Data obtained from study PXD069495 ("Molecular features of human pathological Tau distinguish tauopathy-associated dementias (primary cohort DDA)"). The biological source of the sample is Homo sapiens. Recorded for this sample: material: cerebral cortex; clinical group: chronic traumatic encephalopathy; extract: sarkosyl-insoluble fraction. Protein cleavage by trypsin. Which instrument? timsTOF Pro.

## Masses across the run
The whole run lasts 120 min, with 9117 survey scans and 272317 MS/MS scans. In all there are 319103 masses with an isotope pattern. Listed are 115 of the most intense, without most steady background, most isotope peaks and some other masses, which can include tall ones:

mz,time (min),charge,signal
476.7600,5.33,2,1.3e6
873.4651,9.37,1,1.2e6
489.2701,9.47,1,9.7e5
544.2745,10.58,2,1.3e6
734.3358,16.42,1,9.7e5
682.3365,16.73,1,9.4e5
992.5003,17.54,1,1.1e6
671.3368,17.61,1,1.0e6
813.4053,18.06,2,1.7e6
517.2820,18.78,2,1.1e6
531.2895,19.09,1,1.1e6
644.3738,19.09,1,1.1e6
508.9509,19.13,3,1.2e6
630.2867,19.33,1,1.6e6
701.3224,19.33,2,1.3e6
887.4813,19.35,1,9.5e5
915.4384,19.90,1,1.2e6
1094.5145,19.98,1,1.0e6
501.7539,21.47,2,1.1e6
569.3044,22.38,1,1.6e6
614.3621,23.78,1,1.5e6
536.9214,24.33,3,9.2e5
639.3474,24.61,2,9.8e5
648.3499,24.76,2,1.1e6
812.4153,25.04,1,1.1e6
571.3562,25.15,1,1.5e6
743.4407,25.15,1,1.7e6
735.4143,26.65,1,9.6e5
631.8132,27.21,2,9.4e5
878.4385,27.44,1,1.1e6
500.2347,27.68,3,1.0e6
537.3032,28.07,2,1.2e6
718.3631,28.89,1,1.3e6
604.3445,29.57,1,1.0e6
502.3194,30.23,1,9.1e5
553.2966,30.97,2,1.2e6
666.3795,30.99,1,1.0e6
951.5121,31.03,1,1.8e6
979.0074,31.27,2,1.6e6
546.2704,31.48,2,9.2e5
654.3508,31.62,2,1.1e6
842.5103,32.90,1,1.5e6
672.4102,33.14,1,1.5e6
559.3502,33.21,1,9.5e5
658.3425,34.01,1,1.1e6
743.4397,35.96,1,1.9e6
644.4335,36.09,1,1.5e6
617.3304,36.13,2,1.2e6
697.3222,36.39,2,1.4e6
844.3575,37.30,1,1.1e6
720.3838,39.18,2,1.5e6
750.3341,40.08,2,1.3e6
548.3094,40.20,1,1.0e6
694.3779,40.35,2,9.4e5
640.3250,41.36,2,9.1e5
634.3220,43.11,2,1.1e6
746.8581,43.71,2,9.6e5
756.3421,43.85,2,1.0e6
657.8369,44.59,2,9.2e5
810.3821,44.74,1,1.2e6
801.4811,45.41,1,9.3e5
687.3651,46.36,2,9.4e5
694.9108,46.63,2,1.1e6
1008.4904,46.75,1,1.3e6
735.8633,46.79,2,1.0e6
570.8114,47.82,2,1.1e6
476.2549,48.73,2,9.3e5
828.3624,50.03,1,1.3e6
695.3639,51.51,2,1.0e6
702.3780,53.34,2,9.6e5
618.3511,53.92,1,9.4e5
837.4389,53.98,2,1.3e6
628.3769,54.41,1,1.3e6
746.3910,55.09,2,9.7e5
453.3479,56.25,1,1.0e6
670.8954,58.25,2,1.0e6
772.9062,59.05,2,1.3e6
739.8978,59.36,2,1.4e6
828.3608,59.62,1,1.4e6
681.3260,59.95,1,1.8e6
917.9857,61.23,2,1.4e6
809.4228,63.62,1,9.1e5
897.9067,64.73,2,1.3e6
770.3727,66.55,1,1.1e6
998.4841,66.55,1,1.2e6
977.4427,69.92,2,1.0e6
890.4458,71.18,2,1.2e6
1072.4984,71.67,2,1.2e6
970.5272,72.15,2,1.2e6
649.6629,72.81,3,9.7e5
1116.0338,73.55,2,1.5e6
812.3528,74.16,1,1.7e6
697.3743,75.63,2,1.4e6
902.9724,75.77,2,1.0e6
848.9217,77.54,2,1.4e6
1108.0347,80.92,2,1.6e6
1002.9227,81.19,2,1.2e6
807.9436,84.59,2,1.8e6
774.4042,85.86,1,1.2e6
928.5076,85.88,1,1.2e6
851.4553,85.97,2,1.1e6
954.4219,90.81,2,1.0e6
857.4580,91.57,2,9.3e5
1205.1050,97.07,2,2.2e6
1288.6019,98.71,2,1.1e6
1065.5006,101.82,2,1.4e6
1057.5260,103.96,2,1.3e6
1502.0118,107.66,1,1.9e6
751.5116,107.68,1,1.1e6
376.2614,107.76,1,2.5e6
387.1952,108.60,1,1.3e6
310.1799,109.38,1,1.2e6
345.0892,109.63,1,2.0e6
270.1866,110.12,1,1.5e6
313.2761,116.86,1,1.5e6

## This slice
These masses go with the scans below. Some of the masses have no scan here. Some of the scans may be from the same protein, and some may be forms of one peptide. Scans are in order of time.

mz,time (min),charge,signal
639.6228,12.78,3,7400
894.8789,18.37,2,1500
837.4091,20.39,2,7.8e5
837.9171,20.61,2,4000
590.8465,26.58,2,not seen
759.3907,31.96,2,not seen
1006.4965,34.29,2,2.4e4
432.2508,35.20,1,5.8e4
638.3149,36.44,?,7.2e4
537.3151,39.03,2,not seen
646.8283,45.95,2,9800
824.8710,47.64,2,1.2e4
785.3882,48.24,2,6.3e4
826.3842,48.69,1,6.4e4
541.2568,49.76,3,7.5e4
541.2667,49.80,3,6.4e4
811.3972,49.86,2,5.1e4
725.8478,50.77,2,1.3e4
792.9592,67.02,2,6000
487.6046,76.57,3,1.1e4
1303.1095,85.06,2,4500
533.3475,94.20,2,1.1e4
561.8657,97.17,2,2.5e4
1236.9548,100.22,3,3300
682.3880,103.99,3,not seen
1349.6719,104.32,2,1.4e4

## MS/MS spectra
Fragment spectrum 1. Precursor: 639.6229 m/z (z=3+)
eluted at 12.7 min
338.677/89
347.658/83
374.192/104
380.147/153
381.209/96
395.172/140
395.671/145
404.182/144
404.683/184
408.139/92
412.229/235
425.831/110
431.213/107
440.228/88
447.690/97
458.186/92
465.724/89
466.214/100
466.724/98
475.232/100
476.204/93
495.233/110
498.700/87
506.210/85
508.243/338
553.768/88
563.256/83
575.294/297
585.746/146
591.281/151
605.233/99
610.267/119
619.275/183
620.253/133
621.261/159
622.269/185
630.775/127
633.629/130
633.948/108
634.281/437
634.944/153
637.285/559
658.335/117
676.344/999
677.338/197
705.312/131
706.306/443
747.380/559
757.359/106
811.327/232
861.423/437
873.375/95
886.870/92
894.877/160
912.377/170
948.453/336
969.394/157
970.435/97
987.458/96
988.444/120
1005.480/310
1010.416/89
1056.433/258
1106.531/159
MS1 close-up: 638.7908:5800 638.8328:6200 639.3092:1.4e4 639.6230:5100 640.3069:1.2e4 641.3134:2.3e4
Interpreted peaks: 412.229 is y4 | 575.294 is y5 +Y | 676.344 is y6 +T | 338.677 is y6 2+ | 747.380 is y7 +A | 374.192 is y7 2+ | 861.423 is y8 +N | 431.213 is y8 2+ | 948.453 is y9 +S | 1005.480 is y10 +G | 1106.531 is y11 +T | 553.768 is y11 2+ | 705.312 is y13 2+ +EC[+71.0371] | 894.877 is y16 2+ +TDY | 508.243 is b4 | 637.285 is b5 +E | 811.327 is b6 +C[+71.0371] | 912.377 is b7 +T | 969.394 is b8 +G | 1056.433 is b9 +S | 585.746 is b10 2+ +N | 621.261 is b11 2+ +A | 658.335 is y6-H2O | 465.724 is y9-H2O 2+ | 466.214 is y9-NH3 2+ | 987.458 is y10-H2O | 988.444 is y10-NH3 | 619.275 is b5-H2O | 620.253 is b5-NH3 | 447.690 is b7-H2O 2+ | 476.204 is b8-H2O 2+ | 633.948 is parent-NH3 3+ | 380.147 is int TDY | 408.139 is int DYE
Leading candidate: KTDYEC[+71.0371]TGSNATYHGAK - 99%
Protein: Catenin delta-2 (CTNND2, Q9UQB3)

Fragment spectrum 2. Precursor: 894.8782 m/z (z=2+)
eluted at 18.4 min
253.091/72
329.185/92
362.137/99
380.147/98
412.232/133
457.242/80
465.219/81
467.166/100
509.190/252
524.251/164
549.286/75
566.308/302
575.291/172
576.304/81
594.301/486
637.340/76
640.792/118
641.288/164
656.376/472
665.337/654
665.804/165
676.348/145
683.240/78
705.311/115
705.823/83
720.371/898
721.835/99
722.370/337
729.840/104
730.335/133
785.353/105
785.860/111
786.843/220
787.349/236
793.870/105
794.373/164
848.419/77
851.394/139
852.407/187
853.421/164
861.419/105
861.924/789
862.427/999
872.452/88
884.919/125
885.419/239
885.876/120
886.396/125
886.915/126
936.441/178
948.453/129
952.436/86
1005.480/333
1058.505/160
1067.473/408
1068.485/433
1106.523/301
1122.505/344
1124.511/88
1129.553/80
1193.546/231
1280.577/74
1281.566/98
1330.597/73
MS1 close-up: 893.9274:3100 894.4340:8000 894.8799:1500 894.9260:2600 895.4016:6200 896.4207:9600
Against scan 1, this peptide measures about 128.11 Da lighter. Shared peaks include that scan's y4, y5, y6, y8, y9, y10, y11 and y13 2+. Shifted by that mass: scan 1's b4 to 380.147 (b3 here), b5 to 509.190 (b4 here).
Interpreted peaks: 412.232 is y4 | 575.291 is y5 +Y | 676.348 is y6 +T | 861.419 is y8 +NA | 948.453 is y9 +S | 1005.480 is y10 +G | 1106.523 is y11 +T | 1280.577 is y12 +C[+71.0371] | 640.792 is y12 2+ | 705.311 is y13 2+ +E | 786.843 is y14 2+ +Y | 380.147 is b3 +TDY | 509.190 is b4 +E | 683.240 is b5 +C[+71.0371] | 362.137 is b3-H2O | 885.876 is parent-H2O 2+ | 641.288 is y12 2+ isotope | 787.349 is y14 2+ isotope
Leading candidate: TDYEC[+71.0371]TGSNATYHGAK - 99%
Protein: Catenin delta-2 (CTNND2, Q9UQB3)
Probably mixed in: TVQQHAGETDPVTTM[+15.9949]R (2+), giving 329.185 is b3 | 457.242 is b4 | 524.251 is y4 | 594.301 is b5 | 665.337 is b6 | 720.371 is y6 | 1067.473 is b10 | 1193.546 is y11

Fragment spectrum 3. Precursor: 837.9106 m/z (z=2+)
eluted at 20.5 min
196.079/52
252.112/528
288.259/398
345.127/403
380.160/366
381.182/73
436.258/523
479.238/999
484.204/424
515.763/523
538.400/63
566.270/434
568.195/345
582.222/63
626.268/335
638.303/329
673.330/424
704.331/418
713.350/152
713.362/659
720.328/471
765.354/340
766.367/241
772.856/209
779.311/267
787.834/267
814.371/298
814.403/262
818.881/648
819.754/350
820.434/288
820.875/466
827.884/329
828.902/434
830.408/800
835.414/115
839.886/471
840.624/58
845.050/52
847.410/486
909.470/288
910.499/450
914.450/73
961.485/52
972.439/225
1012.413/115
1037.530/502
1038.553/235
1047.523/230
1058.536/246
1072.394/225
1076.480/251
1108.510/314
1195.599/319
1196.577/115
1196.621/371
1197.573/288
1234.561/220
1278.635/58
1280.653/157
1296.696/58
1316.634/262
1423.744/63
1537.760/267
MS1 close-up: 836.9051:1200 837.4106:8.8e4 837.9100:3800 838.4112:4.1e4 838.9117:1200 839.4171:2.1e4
Interpreted peaks: 713.362 is y6 | 909.470 is y8 +PV | 1037.530 is y9 +Q | 1195.599 is y11 +SA | 252.112 is b2 +HN | 380.160 is b3 +Q | 479.238 is b4 +V | 566.270 is b5 +S | 765.354 is b7 +AQ | 961.485 is b9 +PV | 1058.536 is b10 +P | 828.902 is parent-NH3 2+
Leading candidate: HNQVSAQPVPQEPSR as its M+1 isotope - 85% or other - 15%
Protein: Catenin delta-2 (CTNND2, Q9UQB3)

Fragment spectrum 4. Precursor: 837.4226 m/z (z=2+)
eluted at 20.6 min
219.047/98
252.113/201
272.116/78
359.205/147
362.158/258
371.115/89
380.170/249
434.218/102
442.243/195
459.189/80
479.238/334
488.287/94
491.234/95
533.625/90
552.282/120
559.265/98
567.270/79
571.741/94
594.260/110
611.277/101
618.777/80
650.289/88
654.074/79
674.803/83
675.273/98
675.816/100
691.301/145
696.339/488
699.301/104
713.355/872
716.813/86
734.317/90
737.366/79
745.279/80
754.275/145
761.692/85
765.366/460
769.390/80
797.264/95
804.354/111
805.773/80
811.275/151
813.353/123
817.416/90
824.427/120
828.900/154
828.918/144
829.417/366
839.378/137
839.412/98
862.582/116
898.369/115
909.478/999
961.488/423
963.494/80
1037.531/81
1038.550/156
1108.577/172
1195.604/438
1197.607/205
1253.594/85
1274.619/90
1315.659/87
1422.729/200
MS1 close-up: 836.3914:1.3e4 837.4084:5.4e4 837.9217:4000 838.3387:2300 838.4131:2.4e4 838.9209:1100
Interpreted peaks: 359.205 is y3 +PSR | 713.355 is y6 +PQE | 909.478 is y8 +PV | 1037.531 is y9 +Q | 1108.577 is y10 +A | 1195.604 is y11 +S | 1422.729 is y13 +QV | 252.113 is b2 +HN | 380.170 is b3 +Q | 479.238 is b4 +V | 765.366 is b7 +SAQ | 961.488 is b9 +PV | 1315.659 is b12 +PQE | 696.339 is y6-NH3 | 362.158 is b3-H2O | 737.366 is a7 | 828.900 is parent-NH3 2+
Leading candidate: HNQVSAQPVPQEPSR - 99%
Protein: Catenin delta-2 (CTNND2, Q9UQB3)

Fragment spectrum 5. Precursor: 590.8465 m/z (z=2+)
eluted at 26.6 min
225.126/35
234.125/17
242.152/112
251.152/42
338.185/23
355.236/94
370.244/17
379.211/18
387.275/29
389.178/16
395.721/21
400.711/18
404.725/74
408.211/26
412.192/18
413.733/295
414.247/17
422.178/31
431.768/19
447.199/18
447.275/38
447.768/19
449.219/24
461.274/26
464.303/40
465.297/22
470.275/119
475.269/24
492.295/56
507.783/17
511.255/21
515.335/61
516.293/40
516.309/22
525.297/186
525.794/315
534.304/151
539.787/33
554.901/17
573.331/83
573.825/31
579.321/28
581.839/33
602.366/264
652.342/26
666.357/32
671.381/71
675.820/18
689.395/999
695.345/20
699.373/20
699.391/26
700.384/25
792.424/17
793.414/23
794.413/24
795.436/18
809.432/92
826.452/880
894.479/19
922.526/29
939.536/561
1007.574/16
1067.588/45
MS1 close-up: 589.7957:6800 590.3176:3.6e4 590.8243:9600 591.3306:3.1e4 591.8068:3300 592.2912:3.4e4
Interpreted peaks: 387.275 is y3 +VLR | 515.335 is y4 +Q | 602.366 is y5 +S | 689.395 is y6 +S | 826.452 is y7 +H | 413.733 is y7 2+ | 939.536 is y8 +L | 470.275 is y8 2+ | 1067.588 is y9 +Q | 534.304 is y9 2+ | 242.152 is b2 +IQ | 355.236 is b3 +L | 492.295 is b4 +H | 579.321 is b5 +S | 666.357 is b6 +S | 794.413 is b7 +Q | 370.244 is y3-NH3 | 671.381 is y6-H2O | 809.432 is y7-NH3 | 404.725 is y7-H2O 2+ | 922.526 is y8-NH3 | 461.274 is y8-H2O 2+ | 525.297 is y9-H2O 2+ | 525.794 is y9-NH3 2+ | 225.126 is b2-NH3 | 475.269 is b4-NH3 | 464.303 is a4 | 581.839 is parent-H2O 2+ | 251.152 is int LH | 338.185 is int LHS | 379.211 is int QLH
Leading candidate: IQLHSSQVLR - 99%
Protein: Catenin delta-2 (CTNND2, Q9UQB3)

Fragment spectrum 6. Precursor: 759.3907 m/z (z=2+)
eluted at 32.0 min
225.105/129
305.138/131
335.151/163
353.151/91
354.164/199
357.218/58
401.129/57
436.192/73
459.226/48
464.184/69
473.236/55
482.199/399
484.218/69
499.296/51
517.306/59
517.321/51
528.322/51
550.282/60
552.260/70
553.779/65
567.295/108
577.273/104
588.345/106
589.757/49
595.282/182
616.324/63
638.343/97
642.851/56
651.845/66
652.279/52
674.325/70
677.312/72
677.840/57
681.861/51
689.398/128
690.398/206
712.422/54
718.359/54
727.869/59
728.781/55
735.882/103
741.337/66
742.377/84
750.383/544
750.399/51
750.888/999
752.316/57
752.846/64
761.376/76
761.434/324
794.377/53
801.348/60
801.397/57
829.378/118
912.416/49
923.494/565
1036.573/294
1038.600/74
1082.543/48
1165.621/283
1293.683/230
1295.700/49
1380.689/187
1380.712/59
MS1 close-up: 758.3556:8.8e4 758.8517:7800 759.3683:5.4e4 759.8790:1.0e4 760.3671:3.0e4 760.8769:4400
Interpreted peaks: 517.306 is y4 | 588.345 is y5 +A | 689.398 is y6 +T | 923.494 is y8 +YA | 1036.573 is y9 +L | 1165.621 is y10 +E | 1293.683 is y11 +Q | 1380.712 is y12 +S | 353.151 is b3 +HSQ | 482.199 is b4 +E | 595.282 is b5 +L | 829.378 is b7 +YA | 499.296 is y4-H2O | 638.343 is y11-H2O 2+ | 681.861 is y12-H2O 2+ | 335.151 is b3-H2O | 464.184 is b4-H2O | 577.273 is b5-H2O | 912.416 is b8-H2O | 750.383 is parent-H2O 2+ | 750.888 is parent-NH3 2+
Leading candidate: HSQELYATATLQR - 99%
Protein: Catenin delta-2 (CTNND2, Q9UQB3)

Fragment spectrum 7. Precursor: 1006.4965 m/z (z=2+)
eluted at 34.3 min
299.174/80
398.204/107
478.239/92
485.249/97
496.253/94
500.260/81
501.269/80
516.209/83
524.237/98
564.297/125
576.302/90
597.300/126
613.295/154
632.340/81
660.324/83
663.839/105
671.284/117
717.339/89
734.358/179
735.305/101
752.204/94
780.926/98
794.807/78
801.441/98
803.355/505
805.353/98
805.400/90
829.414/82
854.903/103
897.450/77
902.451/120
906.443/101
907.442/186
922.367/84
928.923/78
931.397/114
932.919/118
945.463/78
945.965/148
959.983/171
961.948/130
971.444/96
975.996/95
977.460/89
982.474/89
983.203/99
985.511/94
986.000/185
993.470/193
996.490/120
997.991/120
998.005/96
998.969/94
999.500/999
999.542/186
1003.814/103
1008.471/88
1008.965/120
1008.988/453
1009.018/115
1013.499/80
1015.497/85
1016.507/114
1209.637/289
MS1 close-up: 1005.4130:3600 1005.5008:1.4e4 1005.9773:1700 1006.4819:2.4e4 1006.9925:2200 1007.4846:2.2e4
Interpreted peaks: 496.253 is y4 | 597.300 is y5 +T | 734.358 is y6 +H | 805.400 is y7 +A | 902.451 is y8 +P | 999.500 is y9 +P | 500.260 is y9 2+ | 1209.637 is y11 +PL | 906.443 is y17 2+ | 803.355 is b8 | 1013.499 is b10 +PL | 478.239 is y4-H2O | 717.339 is y6-NH3 | 982.474 is y9-NH3 | 398.204 is b4-H2O | 613.295 is b6-H2O | 997.991 is parent-NH3 2+
Leading candidate: SLSQSQGDPLPPAHTGTYR - 90%
Protein: Catenin delta-2 (CTNND2, Q9UQB3)

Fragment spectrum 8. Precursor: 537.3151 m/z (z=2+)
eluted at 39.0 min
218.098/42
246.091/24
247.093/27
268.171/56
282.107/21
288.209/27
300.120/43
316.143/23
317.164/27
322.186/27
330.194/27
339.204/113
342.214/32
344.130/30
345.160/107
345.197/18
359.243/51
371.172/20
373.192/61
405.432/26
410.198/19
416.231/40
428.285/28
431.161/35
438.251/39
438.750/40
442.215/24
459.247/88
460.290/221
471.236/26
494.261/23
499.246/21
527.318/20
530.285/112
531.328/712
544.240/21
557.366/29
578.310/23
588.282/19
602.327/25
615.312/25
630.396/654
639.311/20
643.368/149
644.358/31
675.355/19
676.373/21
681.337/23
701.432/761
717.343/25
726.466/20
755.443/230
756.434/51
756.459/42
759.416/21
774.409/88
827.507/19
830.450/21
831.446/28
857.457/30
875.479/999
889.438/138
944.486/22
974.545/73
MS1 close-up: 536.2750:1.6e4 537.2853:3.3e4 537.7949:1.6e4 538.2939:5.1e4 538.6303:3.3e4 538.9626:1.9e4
Interpreted peaks: 359.243 is y3 +ALR | 460.290 is y4 +T | 531.328 is y5 +A | 630.396 is y6 +V | 701.432 is y7 +A | 875.479 is y8 +C[+71.0371] | 438.251 is y8 2+ | 974.545 is y9 +V | 373.192 is b3 +VVC[+71.0371] | 342.214 is y3-NH3 | 345.197 is a3 | 218.098 is int C[+71.0371]A-CO | 246.091 is int C[+71.0371]A | 345.160 is int VC[+71.0371]A | 438.750 is y8 2+ isotope
Leading candidate: VVC[+71.0371]AVATALR - 99%
Protein: Catenin delta-2 (CTNND2, Q9UQB3)
Probably mixed in: SPDMLAHFR (2+), giving 300.120 is b3 | 322.186 is y2 | 431.161 is b4 | 459.247 is y3 | 530.285 is y4 | 643.368 is y5 | 774.409 is y6 | 889.438 is y7

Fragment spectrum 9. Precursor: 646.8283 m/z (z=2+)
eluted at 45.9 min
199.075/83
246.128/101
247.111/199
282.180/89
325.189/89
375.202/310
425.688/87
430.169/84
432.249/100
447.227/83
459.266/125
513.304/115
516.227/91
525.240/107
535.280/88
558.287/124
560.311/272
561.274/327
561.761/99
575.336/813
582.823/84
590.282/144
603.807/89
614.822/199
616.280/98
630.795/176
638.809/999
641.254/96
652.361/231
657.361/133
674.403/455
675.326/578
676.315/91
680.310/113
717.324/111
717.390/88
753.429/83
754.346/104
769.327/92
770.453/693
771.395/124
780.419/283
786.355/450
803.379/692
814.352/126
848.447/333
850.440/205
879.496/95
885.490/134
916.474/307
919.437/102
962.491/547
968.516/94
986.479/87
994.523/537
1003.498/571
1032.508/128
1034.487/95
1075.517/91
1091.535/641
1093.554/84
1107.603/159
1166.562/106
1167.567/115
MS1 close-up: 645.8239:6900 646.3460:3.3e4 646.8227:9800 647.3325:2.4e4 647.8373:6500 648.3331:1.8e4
Interpreted peaks: 575.336 is y4 | 674.403 is y5 +V | 848.447 is y6 +C[+71.0371] | 962.491 is y7 +N | 1091.535 is y8 +E | 717.324 is b6
Leading candidate: TVENC[+71.0371]VC[+71.0371]ILR as its M+1 isotope - 99%
Protein: Catenin delta-2 (CTNND2, Q9UQB3)

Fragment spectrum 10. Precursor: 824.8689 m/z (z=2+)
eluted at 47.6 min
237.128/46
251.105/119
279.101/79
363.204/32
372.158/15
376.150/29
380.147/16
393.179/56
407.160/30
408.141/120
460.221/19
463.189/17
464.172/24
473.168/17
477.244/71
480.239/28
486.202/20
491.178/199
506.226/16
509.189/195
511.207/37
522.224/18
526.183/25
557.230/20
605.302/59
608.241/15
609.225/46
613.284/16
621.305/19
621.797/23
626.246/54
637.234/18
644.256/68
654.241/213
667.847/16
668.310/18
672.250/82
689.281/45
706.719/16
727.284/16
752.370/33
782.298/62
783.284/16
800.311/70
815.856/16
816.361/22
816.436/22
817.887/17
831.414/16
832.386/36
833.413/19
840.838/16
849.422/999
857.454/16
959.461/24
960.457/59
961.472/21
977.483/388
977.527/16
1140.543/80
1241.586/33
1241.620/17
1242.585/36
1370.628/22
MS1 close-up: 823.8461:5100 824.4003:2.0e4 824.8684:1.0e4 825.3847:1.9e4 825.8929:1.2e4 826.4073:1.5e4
Interpreted peaks: 363.204 is y3 +STR | 477.244 is y4 +N | 605.302 is y5 +Q | 752.370 is y6 +F | 849.422 is y7 +P | 977.483 is y8 +Q | 1140.543 is y9 +Y | 1241.586 is y10 +T | 621.305 is y10 2+ | 1370.628 is y11 +E | 279.101 is b2 +DY | 408.141 is b3 +E | 509.189 is b4 +T | 672.250 is b5 +Y | 800.311 is b6 +Q | 460.221 is y4-NH3 | 831.414 is y7-H2O | 832.386 is y7-NH3 | 959.461 is y8-H2O | 960.457 is y8-NH3 | 480.239 is y8-H2O 2+ | 491.178 is b4-H2O | 654.241 is b5-H2O | 782.298 is b6-H2O | 783.284 is b6-NH3 | 251.105 is a2 | 380.147 is a3 | 644.256 is a5 | 815.856 is parent-H2O 2+ | 816.361 is parent-NH3 2+ | 393.179 is int TYQ | 522.224 is int ETYQ | 1242.585 is y10 isotope
Leading candidate: DYETYQPFQNSTR - 99%
Protein: Catenin delta-2 (CTNND2, Q9UQB3)

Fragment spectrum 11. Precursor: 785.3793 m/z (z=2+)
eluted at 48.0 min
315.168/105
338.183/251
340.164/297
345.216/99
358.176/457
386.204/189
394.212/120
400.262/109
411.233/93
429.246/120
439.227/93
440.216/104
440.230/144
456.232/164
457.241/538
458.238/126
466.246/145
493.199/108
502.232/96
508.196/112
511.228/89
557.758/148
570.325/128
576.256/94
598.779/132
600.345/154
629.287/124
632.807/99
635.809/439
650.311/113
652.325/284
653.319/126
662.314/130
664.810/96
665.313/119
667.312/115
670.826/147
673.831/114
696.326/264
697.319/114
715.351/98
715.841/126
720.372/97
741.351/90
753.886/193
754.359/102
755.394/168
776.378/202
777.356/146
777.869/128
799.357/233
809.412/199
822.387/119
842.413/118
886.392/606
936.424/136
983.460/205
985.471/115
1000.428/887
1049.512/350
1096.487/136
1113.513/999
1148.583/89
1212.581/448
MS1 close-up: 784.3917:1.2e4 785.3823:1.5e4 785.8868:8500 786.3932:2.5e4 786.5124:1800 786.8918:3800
Interpreted peaks: 338.183 is y2 +YR | 466.246 is y3 +Q | 652.325 is y4 +W | 799.357 is y5 +M[+15.9949] | 886.392 is y6 +S | 1000.428 is y7 +N | 1113.513 is y8 +L | 1212.581 is y9 +V | 670.826 is y10 2+ +Q | 358.176 is b4 | 457.241 is b5 +V | 570.325 is b6 +L | 822.387 is y6-CH4SO | 1049.512 is y8-CH4SO | 1096.487 is y8-NH3 | 1148.583 is y9-CH4SO | 662.314 is y10-NH3 2+ | 741.351 is y12-NH3 2+ | 340.164 is b4-H2O | 439.227 is b5-H2O | 440.216 is b5-NH3 | 429.246 is a5 | 776.378 is parent-H2O 2+ | 315.168 is int SQV | 386.204 is int ASQV
Leading candidate: AASQVLNSM[+15.9949]WQYR - 99%
Protein: Catenin delta-2 (CTNND2, Q9UQB3)

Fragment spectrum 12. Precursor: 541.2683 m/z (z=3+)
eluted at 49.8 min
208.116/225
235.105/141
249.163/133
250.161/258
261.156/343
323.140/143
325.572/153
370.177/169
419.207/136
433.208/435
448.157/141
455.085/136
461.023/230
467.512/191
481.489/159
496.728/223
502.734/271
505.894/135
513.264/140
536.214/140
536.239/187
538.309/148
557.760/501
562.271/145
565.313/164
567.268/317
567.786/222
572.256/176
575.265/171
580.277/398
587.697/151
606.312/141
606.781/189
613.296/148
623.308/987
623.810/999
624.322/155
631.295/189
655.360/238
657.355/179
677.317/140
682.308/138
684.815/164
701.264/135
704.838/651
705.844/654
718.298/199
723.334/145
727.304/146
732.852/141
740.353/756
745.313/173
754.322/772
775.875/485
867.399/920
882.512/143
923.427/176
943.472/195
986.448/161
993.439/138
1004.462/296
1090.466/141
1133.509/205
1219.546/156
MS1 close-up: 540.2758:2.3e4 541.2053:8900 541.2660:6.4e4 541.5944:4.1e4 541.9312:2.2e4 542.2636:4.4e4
Interpreted peaks: 261.156 is y2 +NK | 433.208 is y4 +GD | 580.277 is y5 +F | 754.322 is y6 +C[+71.0371] | 867.399 is y7 +L | 1004.462 is y8 +H | 502.734 is y8 2+ | 623.308 is y10 2+ +LQ | 704.838 is y11 2+ +Y | 740.353 is y12 2+ +A | 775.875 is y13 2+ +A | 623.810 is b11 2+ | 562.271 is y5-H2O | 986.448 is y8-H2O | 557.760 is y9-H2O 2+
Leading candidate: AAAYLQHLC[+71.0371]FGDNK - 99%
Protein: Catenin delta-2 (CTNND2, Q9UQB3) (or a close relative)

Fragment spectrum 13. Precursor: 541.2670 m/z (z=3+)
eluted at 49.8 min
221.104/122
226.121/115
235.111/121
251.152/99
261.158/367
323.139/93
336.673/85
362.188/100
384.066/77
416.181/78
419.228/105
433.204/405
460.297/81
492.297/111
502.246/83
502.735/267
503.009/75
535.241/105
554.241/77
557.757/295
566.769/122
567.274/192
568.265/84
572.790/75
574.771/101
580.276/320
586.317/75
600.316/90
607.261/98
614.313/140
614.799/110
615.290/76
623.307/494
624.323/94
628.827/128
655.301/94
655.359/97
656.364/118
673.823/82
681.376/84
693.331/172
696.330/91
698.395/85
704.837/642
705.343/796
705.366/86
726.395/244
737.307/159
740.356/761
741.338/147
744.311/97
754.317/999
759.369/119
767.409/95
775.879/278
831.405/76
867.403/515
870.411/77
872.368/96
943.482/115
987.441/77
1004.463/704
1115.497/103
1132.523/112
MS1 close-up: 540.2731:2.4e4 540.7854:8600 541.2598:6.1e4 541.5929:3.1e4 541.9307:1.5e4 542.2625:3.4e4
Same precursor as scan 12 and at about the same time. Shared peaks include scan 12's y6, y7, y8, y8 2+, y10 2+, y11 2+, y12 2+ and y13 2+.
Interpreted peaks: 261.158 is y2 +NK | 433.204 is y4 +GD | 580.276 is y5 +F | 754.317 is y6 +C[+71.0371] | 867.403 is y7 +L | 1004.463 is y8 +H | 502.735 is y8 2+ | 1132.523 is y9 +Q | 566.769 is y9 2+ | 623.307 is y10 2+ +L | 704.837 is y11 2+ +Y | 740.356 is y12 2+ +A | 775.879 is y13 2+ +A | 416.181 is y4-NH3 | 987.441 is y8-NH3 | 1115.497 is y9-NH3 | 557.757 is y9-H2O 2+ | 696.330 is y11-NH3 2+ | 600.316 is b6-H2O | 614.799 is b11-H2O 2+ | 615.290 is b11-NH3 2+ | 251.152 is int HL | 419.228 is int AAYL | 492.297 is int LQHL | 705.343 is y11 2+ isotope
Leading candidate: AAAYLQHLC[+71.0371]FGDNK - 99%
Protein: Catenin delta-2 (CTNND2, Q9UQB3) (or a close relative)

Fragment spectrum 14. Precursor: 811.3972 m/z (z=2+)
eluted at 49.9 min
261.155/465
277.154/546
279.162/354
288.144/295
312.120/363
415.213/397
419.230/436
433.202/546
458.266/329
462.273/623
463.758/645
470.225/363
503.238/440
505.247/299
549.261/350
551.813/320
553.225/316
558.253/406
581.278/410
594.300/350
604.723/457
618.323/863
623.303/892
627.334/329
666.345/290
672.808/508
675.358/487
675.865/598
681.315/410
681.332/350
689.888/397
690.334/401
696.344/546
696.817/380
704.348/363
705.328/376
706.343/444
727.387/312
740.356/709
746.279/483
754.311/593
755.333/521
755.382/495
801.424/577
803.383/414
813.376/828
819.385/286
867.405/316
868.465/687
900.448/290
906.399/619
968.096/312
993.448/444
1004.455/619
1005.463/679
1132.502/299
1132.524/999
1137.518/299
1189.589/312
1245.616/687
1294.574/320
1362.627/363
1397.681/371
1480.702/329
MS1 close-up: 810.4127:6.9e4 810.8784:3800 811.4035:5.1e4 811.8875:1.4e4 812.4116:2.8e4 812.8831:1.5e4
The same neutral mass as scan 13, at another charge and at about the same time. The peaks in common include that scan's y2, y4, y6, y7, y8, y9, y10 2+ and y12 2+.
Interpreted peaks: 261.155 is y2 +NK | 433.202 is y4 +GD | 754.311 is y6 +C[+71.0371]F | 867.405 is y7 +L | 1004.455 is y8 +H | 1132.524 is y9 +Q | 1245.616 is y10 +L | 623.303 is y10 2+ | 740.356 is y12 2+ +AY | 618.323 is b6 | 755.382 is b7 +H | 868.465 is b8 +L | 1189.589 is b10 +C[+71.0371]F | 681.315 is b12 2+ +GD | 558.253 is y9-NH3 2+ | 672.808 is b12-NH3 2+ | 727.387 is a7 | 419.230 is int AAYL | 1005.463 is y8 isotope
Leading candidate: AAAYLQHLC[+71.0371]FGDNK - 99%
Protein: Catenin delta-2 (CTNND2, Q9UQB3) (or a close relative)

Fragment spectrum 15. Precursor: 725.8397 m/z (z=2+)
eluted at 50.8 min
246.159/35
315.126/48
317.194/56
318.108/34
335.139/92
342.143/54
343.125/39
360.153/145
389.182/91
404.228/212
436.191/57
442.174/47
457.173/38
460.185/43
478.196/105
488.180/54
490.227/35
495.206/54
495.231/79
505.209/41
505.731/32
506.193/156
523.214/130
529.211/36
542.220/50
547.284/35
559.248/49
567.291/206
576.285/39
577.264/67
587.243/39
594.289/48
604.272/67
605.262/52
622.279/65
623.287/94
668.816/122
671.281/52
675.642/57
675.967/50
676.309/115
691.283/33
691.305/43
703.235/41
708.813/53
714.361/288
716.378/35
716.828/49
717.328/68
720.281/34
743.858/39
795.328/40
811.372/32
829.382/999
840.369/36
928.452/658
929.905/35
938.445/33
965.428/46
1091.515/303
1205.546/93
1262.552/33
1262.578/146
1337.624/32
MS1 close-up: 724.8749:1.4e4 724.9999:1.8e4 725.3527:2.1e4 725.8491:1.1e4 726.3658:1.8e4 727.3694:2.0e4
Interpreted peaks: 246.159 is y2 +AR | 317.194 is y3 +A | 404.228 is y4 +S | 567.291 is y5 +Y | 714.361 is y6 +F | 829.382 is y7 +D | 928.452 is y8 +V | 1091.515 is y9 +Y | 1205.546 is y10 +N | 1262.578 is y11 +G | 360.153 is b4 | 523.214 is b5 +Y | 622.279 is b6 +V | 811.372 is y7-H2O | 594.289 is y10-H2O 2+ | 623.287 is y11-NH3 2+ | 342.143 is b4-H2O | 343.125 is b4-NH3 | 505.209 is b5-H2O | 506.193 is b5-NH3 | 604.272 is b6-H2O | 605.262 is b6-NH3 | 720.281 is b7-NH3 | 716.828 is parent-H2O 2+ | 717.328 is parent-NH3 2+
Leading candidate: STGNYVDFYSAAR - 99%
Protein: Catenin delta-2 (CTNND2, Q9UQB3)

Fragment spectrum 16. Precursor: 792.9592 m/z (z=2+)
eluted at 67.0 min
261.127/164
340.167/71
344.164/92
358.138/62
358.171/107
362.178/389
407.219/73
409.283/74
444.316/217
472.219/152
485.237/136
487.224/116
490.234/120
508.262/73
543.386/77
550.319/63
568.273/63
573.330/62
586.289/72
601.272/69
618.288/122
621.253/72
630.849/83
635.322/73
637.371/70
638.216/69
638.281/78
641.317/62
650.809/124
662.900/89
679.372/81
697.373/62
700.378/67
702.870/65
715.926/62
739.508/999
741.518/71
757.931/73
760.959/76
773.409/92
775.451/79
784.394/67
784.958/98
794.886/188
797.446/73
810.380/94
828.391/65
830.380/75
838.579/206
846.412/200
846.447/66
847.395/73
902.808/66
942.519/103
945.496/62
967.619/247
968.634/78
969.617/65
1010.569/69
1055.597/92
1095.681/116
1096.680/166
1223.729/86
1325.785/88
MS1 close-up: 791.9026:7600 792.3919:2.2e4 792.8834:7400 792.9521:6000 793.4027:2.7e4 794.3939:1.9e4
Interpreted peaks: 444.316 is y4 | 543.386 is y5 +V | 739.508 is y7 +PV | 838.579 is y8 +V | 967.619 is y9 +E | 1095.681 is y10 +Q | 1223.729 is y11 +Q | 662.900 is y12 2+ +T | 261.127 is b2 +M[+15.9949]L | 362.178 is b3 +T | 490.234 is b4 +Q | 618.288 is b5 +Q | 846.412 is b7 +EV | 344.164 is b3-H2O | 472.219 is b4-H2O | 601.272 is b5-NH3 | 828.391 is b7-H2O | 760.959 is parent-CH4SO 2+ | 358.171 is int TQQ | 409.283 is int PVVI | 485.237 is int QQEV
Leading candidate: M[+15.9949]LTQQEVPVVILAK - 99%
Protein: Leucine--tRNA ligase, mitochondrial (LARS2, Q15031)

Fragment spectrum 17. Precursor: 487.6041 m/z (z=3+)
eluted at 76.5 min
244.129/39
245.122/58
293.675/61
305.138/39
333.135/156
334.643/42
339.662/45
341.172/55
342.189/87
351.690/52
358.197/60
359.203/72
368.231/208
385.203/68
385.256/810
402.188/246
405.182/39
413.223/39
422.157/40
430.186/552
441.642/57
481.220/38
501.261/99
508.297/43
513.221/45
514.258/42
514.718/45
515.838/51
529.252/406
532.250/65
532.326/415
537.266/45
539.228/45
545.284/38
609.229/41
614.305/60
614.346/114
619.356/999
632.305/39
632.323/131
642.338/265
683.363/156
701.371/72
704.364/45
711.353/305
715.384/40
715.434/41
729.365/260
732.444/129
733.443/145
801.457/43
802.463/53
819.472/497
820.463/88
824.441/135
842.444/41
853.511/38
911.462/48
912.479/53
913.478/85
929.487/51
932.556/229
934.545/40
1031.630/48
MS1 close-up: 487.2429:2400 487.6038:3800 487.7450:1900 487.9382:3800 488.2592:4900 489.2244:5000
Interpreted peaks: none made
Leading candidate: no confident match

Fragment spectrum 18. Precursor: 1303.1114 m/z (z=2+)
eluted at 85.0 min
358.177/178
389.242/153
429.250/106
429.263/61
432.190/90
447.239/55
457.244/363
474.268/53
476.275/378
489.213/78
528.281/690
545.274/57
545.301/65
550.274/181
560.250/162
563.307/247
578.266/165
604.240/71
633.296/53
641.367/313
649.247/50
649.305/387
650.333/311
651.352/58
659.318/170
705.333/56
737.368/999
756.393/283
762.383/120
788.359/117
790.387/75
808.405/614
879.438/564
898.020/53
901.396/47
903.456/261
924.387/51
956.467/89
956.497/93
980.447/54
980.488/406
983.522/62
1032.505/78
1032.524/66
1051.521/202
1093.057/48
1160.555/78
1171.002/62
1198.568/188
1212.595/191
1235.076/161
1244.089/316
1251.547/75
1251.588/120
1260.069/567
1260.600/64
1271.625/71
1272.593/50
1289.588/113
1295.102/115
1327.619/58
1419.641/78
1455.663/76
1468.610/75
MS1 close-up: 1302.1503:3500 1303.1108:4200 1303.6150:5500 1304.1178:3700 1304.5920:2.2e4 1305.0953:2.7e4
Interpreted peaks: 474.268 is y4 | 545.301 is y5 +A | 956.467 is y9 | 432.190 is b4 | 545.274 is b5 +I | 659.318 is b6 +N | 457.244 is y4-NH3 | 528.281 is y5-NH3
Leading candidate: GM[+15.9949]QVINPM[+15.9949]GWDAFGLPAENAAVER - 90%
Protein: Leucine--tRNA ligase, mitochondrial (LARS2, Q15031)

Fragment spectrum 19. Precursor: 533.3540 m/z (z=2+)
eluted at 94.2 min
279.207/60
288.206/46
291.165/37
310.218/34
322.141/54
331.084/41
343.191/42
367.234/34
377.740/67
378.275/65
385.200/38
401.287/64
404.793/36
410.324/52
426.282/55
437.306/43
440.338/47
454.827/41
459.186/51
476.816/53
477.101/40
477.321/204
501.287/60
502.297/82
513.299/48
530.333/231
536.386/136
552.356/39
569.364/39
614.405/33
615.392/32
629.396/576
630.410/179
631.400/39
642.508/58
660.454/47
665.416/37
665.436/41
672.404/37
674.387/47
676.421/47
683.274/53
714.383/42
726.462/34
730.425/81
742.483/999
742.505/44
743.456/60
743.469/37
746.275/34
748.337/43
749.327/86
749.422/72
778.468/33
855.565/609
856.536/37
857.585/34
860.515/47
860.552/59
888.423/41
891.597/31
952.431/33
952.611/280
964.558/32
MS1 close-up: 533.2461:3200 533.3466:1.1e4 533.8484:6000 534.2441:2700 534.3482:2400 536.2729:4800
Interpreted peaks: 288.206 is y2 +LR | 401.287 is y3 +L | 530.333 is y4 +E | 629.396 is y5 +V | 742.483 is y6 +L | 855.565 is y7 +I | 952.611 is y8 +P | 476.816 is y8 2+ | 437.306 is b4 | 536.386 is b5 +V | 665.416 is b6 +E | 891.597 is b8 +LL | 513.299 is y4-NH3
Leading candidate: LPILVELLR - 99%
Protein: Catenin delta-2 (CTNND2, Q9UQB3) (or a close relative)

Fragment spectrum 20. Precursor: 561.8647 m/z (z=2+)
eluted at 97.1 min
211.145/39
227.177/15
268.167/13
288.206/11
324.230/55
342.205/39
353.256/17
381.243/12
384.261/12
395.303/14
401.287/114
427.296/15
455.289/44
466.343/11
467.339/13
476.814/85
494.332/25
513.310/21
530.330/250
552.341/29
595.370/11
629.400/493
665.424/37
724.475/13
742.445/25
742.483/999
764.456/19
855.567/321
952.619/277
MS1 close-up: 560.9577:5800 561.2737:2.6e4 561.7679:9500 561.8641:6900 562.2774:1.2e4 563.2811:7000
Against scan 19, this peptide measures about 57.02 Da heavier. Shared peaks include scan 19's y2, y3, y4, y5, y6, y7, y8 and y8 2+. Moved by the same mass: scan 19's b4 to 494.332 (b5 here).
Interpreted peaks: 288.206 is y2 +LR | 401.287 is y3 +L | 530.330 is y4 +E | 629.400 is y5 +V | 742.483 is y6 +L | 855.567 is y7 +I | 952.619 is y8 +P | 476.814 is y8 2+ | 268.167 is b3 +GLP | 494.332 is b5 +IL | 384.261 is y3-NH3 | 724.475 is y6-H2O | 466.343 is a5 | 211.145 is int LP | 227.177 is int IL | 324.230 is int LPI | 342.205 is int LVE | 455.289 is int ILVE | 552.341 is int PILVE | 665.424 is int PILVEL
Leading candidate: GLPILVELLR - 99%
Protein: Catenin delta-2 (CTNND2, Q9UQB3) (or a close relative)

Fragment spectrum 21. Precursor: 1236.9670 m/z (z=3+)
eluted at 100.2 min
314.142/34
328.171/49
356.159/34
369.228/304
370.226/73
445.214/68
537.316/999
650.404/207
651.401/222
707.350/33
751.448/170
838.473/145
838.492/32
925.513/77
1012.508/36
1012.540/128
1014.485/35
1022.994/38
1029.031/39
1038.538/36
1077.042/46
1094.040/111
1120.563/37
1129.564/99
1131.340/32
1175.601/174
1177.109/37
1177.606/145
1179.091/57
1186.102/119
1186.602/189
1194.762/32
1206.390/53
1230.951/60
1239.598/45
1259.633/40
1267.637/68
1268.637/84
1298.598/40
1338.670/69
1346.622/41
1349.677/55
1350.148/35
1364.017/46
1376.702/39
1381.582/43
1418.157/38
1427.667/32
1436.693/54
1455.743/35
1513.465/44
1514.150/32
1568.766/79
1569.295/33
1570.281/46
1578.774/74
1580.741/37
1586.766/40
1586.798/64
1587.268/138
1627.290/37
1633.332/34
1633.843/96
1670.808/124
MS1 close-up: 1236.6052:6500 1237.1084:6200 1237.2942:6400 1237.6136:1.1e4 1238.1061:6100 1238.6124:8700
Interpreted peaks: 369.228 is y3 +PPR | 537.316 is y5 +PA | 650.404 is y6 +L | 751.448 is y7 +T | 838.473 is y8 +S | 925.513 is y9 +S | 1012.540 is y10 +S | 1175.601 is y11 +Y | 1338.670 is y12 +Y | 1376.702 is y27 2+ | 1455.743 is y29 2+ +SA | 445.214 is b4 | 1022.994 is b21 2+ | 1094.040 is b23 2+ +AA | 1129.564 is b24 2+ +A | 1186.102 is b25 2+ +L | 1267.637 is b26 2+ +Y | 1586.798 is b32 2+ | 1670.808 is b34 2+ +PA | 356.159 is b3-H2O | 1120.563 is b24-H2O 2+ | 1177.109 is b25-H2O 2+ | 1230.951 is parent-H2O 3+ | 1186.602 is b25 2+ isotope
Leading candidate: EPFAPSLGSAFHLPDAPPAAAAAALYYSSSTLPAPPR - 90%
Protein: Catenin delta-2 (CTNND2, Q9UQB3)

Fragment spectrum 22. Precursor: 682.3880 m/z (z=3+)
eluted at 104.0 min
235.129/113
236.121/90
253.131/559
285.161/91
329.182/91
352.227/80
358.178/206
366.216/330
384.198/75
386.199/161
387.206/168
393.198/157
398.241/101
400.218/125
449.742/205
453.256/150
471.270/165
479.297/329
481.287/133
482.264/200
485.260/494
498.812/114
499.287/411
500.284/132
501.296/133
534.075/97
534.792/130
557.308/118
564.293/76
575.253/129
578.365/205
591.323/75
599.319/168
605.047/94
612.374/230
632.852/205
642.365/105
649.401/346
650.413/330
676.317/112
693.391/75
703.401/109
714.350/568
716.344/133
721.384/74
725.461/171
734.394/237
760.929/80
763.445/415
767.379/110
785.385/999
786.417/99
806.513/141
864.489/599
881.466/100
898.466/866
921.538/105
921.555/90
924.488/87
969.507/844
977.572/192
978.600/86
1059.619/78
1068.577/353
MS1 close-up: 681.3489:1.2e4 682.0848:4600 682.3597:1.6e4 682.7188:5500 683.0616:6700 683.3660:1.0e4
Interpreted peaks: 253.131 is y2 +PH | 366.216 is y3 +I | 479.297 is y4 +I | 578.365 is y5 +V | 649.401 is y6 +A | 763.445 is y7 +N | 864.489 is y8 +T | 977.572 is y9 +L | 358.178 is b3 +M[+15.9949]PI | 471.270 is b4 +I | 599.319 is b5 +Q | 714.350 is b6 +D | 785.385 is b7 +A | 898.466 is b8 +L | 969.507 is b9 +A | 1068.577 is b10 +V | 1059.619 is y10-NH3 | 453.256 is b4-H2O | 721.384 is b7-CH4SO | 767.379 is b7-H2O | 329.182 is int LTN | 398.241 is int NAVI | 400.218 is int LTNA
Leading candidate: M[+15.9949]PIIQDALAVLTNAVIIPH - 98%
Protein: Catenin delta-2 (CTNND2, Q9UQB3)

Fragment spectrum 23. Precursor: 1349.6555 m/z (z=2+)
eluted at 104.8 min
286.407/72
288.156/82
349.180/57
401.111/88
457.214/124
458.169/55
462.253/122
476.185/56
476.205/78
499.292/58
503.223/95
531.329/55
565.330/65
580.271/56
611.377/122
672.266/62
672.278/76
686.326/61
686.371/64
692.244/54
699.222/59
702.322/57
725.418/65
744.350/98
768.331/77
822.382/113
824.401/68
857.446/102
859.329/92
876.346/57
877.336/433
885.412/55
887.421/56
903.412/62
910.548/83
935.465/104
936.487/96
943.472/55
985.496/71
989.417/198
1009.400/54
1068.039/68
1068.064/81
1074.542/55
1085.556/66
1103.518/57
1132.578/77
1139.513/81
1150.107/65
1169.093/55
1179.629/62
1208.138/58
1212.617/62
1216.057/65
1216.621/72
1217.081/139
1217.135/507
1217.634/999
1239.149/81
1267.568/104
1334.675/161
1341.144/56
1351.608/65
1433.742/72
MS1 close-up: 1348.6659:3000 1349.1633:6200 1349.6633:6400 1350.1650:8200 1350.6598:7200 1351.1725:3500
Interpreted peaks: 462.253 is y4 | 822.382 is y8 | 935.465 is y9 +L | 1334.675 is y13 | 1433.742 is y14 +V | 876.346 is b8 | 989.417 is b9 +L | 401.111 is b3-H2O | 672.266 is b6-H2O | 1341.144 is parent-NH3 2+
Leading candidate: EC[+71.0371]DGLTDALLYVIQSALGSSEIDSK - 90%
Protein: Catenin delta-2 (CTNND2, Q9UQB3)

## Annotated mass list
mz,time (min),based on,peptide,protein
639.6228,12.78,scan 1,KTDYEC[+71.0371]TGSNATYHGAK,CTNND2
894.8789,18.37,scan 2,TDYEC[+71.0371]TGSNATYHGAK,CTNND2
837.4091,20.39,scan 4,HNQVSAQPVPQEPSR,CTNND2
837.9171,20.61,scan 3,HNQVSAQPVPQEPSR as its M+1 isotope,CTNND2
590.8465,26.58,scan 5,IQLHSSQVLR,CTNND2
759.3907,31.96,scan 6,HSQELYATATLQR,CTNND2
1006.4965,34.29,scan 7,SLSQSQGDPLPPAHTGTYR,CTNND2
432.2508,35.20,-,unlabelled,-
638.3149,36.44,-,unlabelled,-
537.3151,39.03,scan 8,VVC[+71.0371]AVATALR,CTNND2
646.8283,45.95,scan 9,TVENC[+71.0371]VC[+71.0371]ILR as its M+1 isotope,CTNND2
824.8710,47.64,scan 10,DYETYQPFQNSTR,CTNND2
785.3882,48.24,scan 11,AASQVLNSM[+15.9949]WQYR,CTNND2
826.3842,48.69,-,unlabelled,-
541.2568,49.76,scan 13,AAAYLQHLC[+71.0371]FGDNK,CTNND2 (or a close relative)
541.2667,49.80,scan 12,AAAYLQHLC[+71.0371]FGDNK,CTNND2 (or a close relative)
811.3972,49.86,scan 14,AAAYLQHLC[+71.0371]FGDNK,CTNND2 (or a close relative)
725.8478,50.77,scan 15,STGNYVDFYSAAR,CTNND2
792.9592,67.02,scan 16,M[+15.9949]LTQQEVPVVILAK,LARS2
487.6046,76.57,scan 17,unlabelled,-
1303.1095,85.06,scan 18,GM[+15.9949]QVINPM[+15.9949]GWDAFGLPAENAAVER,LARS2
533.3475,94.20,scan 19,LPILVELLR,CTNND2 (or a close relative)
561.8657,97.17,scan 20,GLPILVELLR,CTNND2 (or a close relative)
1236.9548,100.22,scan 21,EPFAPSLGSAFHLPDAPPAAAAAALYYSSSTLPAPPR,CTNND2
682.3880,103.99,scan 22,M[+15.9949]PIIQDALAVLTNAVIIPH,CTNND2
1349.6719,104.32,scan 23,EC[+71.0371]DGLTDALLYVIQSALGSSEIDSK,CTNND2

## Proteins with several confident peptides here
- Scans 1, 2, 3, 4, 5, 6, 7, 8, 9, 10, 11, 12, 13, 14, 15, 19, 20, 21, 22 and 23: 17 peptides of Catenin delta-2 (CTNND2, Q9UQB3). These scans cover residues 228-264, 375-387, 436-454, 570-583, 672-690, 704-713, 735-769, 893-902, 908-917, 1008-1020, 1087-1103, 1137-1151, 1153-1165 and 1193-1205 of its 1225 residues. 3 of the peptides could also come from a close relative.
- Scans 16 and 18: 2 peptides of Leucine--tRNA ligase, mitochondrial (LARS2, Q15031). These scans cover residues 119-142 and 350-363 of its 903 residues.